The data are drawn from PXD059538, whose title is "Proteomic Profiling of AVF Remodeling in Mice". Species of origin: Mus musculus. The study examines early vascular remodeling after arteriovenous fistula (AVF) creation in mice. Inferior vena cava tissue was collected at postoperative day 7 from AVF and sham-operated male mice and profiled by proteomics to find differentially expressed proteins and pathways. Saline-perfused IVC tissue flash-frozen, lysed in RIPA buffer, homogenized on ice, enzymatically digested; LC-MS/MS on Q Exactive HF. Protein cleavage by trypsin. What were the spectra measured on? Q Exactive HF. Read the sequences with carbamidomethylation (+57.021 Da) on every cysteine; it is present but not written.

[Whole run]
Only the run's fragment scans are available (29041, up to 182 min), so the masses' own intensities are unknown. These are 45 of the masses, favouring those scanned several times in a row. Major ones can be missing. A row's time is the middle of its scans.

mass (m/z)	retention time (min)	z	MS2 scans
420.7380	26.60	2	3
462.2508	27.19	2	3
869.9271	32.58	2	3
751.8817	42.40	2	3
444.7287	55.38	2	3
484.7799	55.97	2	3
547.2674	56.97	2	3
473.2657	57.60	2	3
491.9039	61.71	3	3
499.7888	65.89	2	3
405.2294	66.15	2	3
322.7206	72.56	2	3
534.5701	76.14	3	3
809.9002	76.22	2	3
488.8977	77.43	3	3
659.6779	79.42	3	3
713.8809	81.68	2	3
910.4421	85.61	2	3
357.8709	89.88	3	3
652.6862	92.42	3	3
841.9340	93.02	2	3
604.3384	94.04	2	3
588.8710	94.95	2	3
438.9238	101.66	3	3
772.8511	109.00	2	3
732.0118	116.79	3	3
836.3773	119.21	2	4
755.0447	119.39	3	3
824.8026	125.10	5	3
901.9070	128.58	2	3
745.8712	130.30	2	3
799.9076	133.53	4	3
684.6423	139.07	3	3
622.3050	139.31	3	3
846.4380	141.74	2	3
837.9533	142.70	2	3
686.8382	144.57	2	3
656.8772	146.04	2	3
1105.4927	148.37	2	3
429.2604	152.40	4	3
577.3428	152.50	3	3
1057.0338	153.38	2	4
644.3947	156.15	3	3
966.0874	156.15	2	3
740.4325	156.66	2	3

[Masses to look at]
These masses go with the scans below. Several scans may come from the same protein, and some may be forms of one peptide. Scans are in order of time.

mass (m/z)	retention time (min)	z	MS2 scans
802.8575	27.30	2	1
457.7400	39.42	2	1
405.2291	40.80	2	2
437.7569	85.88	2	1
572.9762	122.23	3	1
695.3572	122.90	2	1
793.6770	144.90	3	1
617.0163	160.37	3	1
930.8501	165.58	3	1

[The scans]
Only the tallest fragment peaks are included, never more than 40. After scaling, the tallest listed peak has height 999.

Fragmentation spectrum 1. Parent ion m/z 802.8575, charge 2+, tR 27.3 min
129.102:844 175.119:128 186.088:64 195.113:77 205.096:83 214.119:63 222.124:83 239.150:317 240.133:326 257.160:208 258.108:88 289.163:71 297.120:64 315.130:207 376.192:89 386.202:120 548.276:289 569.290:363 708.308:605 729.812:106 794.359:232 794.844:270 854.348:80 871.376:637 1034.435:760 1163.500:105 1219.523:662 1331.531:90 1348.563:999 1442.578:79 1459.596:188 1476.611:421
Top hit: KQEGQYYCTASNR (firm)
Annotation: 175.119 y1; 186.088 internal GQ; 239.150 b2-H2O; 240.133 b2-NH3; 257.160 b2; 258.108 internal QE; 289.163 y2; 297.120 internal QEG-H2O; 315.130 internal QEG; 376.192 y3; 386.202 b3; 548.276 y5; 708.308 y6; 729.812 y12-H2O^2; 794.359 p-NH3^2; 854.348 y7-NH3; 871.376 y7; 1034.435 y8; 1219.523 y10; 1331.531 y11-NH3; 1348.563 y11; 1459.596 y12-NH3; 1476.611 y12

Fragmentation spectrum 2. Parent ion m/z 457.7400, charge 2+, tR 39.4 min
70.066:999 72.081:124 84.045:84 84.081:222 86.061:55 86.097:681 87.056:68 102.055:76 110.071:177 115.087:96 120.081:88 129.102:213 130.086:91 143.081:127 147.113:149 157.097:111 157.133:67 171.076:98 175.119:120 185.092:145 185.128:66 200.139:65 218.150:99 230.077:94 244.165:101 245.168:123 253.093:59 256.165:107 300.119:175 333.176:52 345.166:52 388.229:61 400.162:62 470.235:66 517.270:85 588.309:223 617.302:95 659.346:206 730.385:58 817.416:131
Top hit: PSIFHDAK (firm)
Annotation: 70.066 imm(P); 84.081 imm(K-NH3); 86.097 imm(L/I); 110.071 imm(H); 120.081 imm(F); 129.102 y1-H2O; 130.086 y1-NH3; 147.113 y1; 157.097 a2; 185.092 b2; 200.139 y2-H2O; 218.150 y2; 253.093 internal HD; 333.176 y3; 400.162 internal FHD; 470.235 y4; 617.302 y5; 730.385 y6; 817.416 y7

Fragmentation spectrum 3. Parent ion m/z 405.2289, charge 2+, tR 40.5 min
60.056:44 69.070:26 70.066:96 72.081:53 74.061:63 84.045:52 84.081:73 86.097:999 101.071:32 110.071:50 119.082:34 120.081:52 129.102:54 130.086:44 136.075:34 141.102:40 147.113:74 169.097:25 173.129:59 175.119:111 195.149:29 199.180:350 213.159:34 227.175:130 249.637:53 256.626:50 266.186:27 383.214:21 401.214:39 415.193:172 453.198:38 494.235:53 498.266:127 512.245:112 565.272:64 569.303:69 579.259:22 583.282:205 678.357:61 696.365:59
Top hit: unassigned

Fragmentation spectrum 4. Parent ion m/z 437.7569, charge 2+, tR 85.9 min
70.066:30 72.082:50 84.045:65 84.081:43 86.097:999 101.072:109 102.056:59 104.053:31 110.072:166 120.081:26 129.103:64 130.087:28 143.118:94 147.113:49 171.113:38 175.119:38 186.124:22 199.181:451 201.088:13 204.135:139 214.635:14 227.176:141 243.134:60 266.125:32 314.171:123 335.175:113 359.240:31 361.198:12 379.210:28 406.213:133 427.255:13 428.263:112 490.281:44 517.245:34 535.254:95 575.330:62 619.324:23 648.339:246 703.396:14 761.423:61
Top hit: LLLEAMGK (firm)
Annotation: 84.045 imm(E-H2O); 84.081 imm(K-NH3); 86.097 imm(L/I); 102.056 imm(E); 104.053 imm(M); 129.103 y1-H2O; 130.087 y1-NH3; 147.113 y1; 186.124 y2-H2O; 199.181 a2; 201.088 internal EA; 204.135 y2; 227.176 b2; 243.134 internal LE; 314.171 internal LEA; 335.175 y3; 406.213 y4; 427.255 internal LLEA; 517.245 y5-H2O; 535.254 y5; 648.339 y6; 761.423 y7

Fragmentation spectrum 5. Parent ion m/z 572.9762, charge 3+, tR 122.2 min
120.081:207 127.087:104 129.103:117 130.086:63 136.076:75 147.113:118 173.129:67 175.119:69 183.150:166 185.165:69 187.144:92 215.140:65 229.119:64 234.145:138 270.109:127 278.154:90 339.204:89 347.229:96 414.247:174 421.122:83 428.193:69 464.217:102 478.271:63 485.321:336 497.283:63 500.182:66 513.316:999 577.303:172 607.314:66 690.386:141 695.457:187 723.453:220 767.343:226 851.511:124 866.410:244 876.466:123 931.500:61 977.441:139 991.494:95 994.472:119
Top hit: RSGLVPIQVCEMLSK (firm)
Annotation: 129.103 y1-H2O; 130.086 y1-NH3; 147.113 y1; 234.145 y2; 339.204 internal PIQ; 347.229 y3; 414.247 b4; 421.122 internal CEM; 478.271 y4; 485.321 a5; 513.316 b5; 607.314 y5; 695.457 a7; 723.453 b7; 767.343 y6; 851.511 b8; 866.410 y7; 977.441 y8-NH3; 994.472 y8

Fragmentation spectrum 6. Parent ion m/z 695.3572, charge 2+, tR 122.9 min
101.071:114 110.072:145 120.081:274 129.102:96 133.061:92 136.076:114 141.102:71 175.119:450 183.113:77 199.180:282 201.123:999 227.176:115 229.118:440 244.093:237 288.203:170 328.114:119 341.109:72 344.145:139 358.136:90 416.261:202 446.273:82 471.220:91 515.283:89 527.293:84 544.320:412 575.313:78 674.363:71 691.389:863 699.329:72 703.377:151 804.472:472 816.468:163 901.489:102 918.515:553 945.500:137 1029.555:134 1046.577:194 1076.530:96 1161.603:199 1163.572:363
Top hit: DLDQNLFQQLR (firm)
Annotation: 101.071 imm(Q); 120.081 imm(F); 175.119 y1; 201.123 a2; 229.118 b2; 244.093 internal DQ; 288.203 y2; 344.145 b3; 358.136 internal DQN; 416.261 y3; 471.220 internal LDQN; 527.293 y4-NH3; 544.320 y4; 674.363 y5-NH3; 691.389 y5; 699.329 b6; 804.472 y6; 901.489 y7-NH3; 918.515 y7; 1029.555 y8-NH3; 1046.577 y8; 1161.603 y9

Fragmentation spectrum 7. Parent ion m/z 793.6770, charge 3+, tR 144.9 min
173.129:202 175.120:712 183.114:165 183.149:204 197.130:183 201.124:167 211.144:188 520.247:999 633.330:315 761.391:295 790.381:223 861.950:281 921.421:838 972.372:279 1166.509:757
Top hit: EGYCFSEVLQNMCQIGSSNR (good)
Annotation: 175.120 y1; 520.247 y5; 633.330 y6; 761.391 y7; 921.421 y8; 972.372 b8; 1166.509 y10

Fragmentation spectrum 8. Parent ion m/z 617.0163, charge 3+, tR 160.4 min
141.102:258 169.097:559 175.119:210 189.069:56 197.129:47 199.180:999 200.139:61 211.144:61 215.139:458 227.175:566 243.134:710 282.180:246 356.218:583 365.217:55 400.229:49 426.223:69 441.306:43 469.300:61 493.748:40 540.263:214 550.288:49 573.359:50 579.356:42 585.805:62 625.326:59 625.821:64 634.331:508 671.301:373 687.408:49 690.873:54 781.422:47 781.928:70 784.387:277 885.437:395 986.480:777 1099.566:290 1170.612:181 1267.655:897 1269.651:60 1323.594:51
Top hit: ILELLPALTTLMNHNR (firm)
Annotation: 141.102 internal PA-CO; 169.097 internal PA; 175.119 y1; 197.129 internal LT-H2O; 199.180 a2; 211.144 internal LP; 215.139 internal LT; 227.175 b2; 243.134 internal LE; 282.180 internal LPA; 356.218 b3; 426.223 y3; 441.306 a4; 469.300 b4; 493.748 y8^2; 540.263 y4; 550.288 y9^2; 585.805 y10^2; 625.326 y11-H2O^2; 625.821 y11-NH3^2; 634.331 y11^2; 671.301 y5; 690.873 y12^2; 784.387 y6; 885.437 y7; 986.480 y8; 1099.566 y9; 1170.612 y10; 1267.655 y11

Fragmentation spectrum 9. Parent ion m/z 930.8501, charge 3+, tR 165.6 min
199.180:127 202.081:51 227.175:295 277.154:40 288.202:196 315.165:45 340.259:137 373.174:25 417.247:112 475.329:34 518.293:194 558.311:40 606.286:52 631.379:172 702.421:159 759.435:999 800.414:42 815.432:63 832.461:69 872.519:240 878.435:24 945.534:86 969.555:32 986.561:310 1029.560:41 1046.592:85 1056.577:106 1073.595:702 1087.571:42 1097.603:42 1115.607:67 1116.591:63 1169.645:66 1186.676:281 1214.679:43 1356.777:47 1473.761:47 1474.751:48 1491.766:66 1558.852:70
Top hit: LLLYSNQLTSVDSGLLSNLGALTELR (firm)
Annotation: 199.180 a2; 202.081 internal SN; 227.175 b2; 277.154 internal LY; 288.202 y2; 315.165 internal LSN; 340.259 b3; 373.174 internal DSGL; 417.247 y3; 518.293 y4; 631.379 y5; 702.421 y6; 759.435 y7; 815.432 b7-NH3; 832.461 b7; 872.519 y8; 945.534 b8; 986.561 y9; 1029.560 b9-NH3; 1046.592 b9; 1056.577 y10-NH3; 1073.595 y10; 1115.607 b10-H2O; 1116.591 b10-NH3; 1169.645 y11-NH3; 1186.676 y11; 1214.679 b11-H2O; 1356.777 y13; 1473.761 b14-H2O; 1474.751 b14-NH3; 1491.766 b14; 1558.852 y15

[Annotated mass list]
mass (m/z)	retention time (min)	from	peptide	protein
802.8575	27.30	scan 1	KQEGQYYCTASNR	Pecam1
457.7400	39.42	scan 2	PSIFHDAK	Pecam1
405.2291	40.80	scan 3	unknown	-
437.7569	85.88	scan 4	LLLEAMGK	Gp5
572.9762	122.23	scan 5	RSGLVPIQVCEMLSK	Pecam1
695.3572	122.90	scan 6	DLDQNLFQQLR	Gp5
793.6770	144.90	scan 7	EGYCFSEVLQNMCQIGSSNR	Fbn1
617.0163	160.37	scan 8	ILELLPALTTLMNHNR	Fbn1
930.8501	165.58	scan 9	LLLYSNQLTSVDSGLLSNLGALTELR	Gp5

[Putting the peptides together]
- Scans 1, 2 and 5: 3 peptides of Platelet endothelial cell adhesion molecule (Pecam1, Q08481). These scans cover residues 385-407 and 554-566 of its 727 residues.
- Scans 4, 6 and 9: 3 peptides of Platelet glycoprotein V (Gp5, O08742). These scans cover residues 136-146, 199-224 and 557-564 of its 567 residues.
- Scans 7 and 8: 2 peptides of Fibrillin-1 (Fbn1, Q61554). These scans cover residues 2338-2357 and 2779-2794 of its 2873 residues.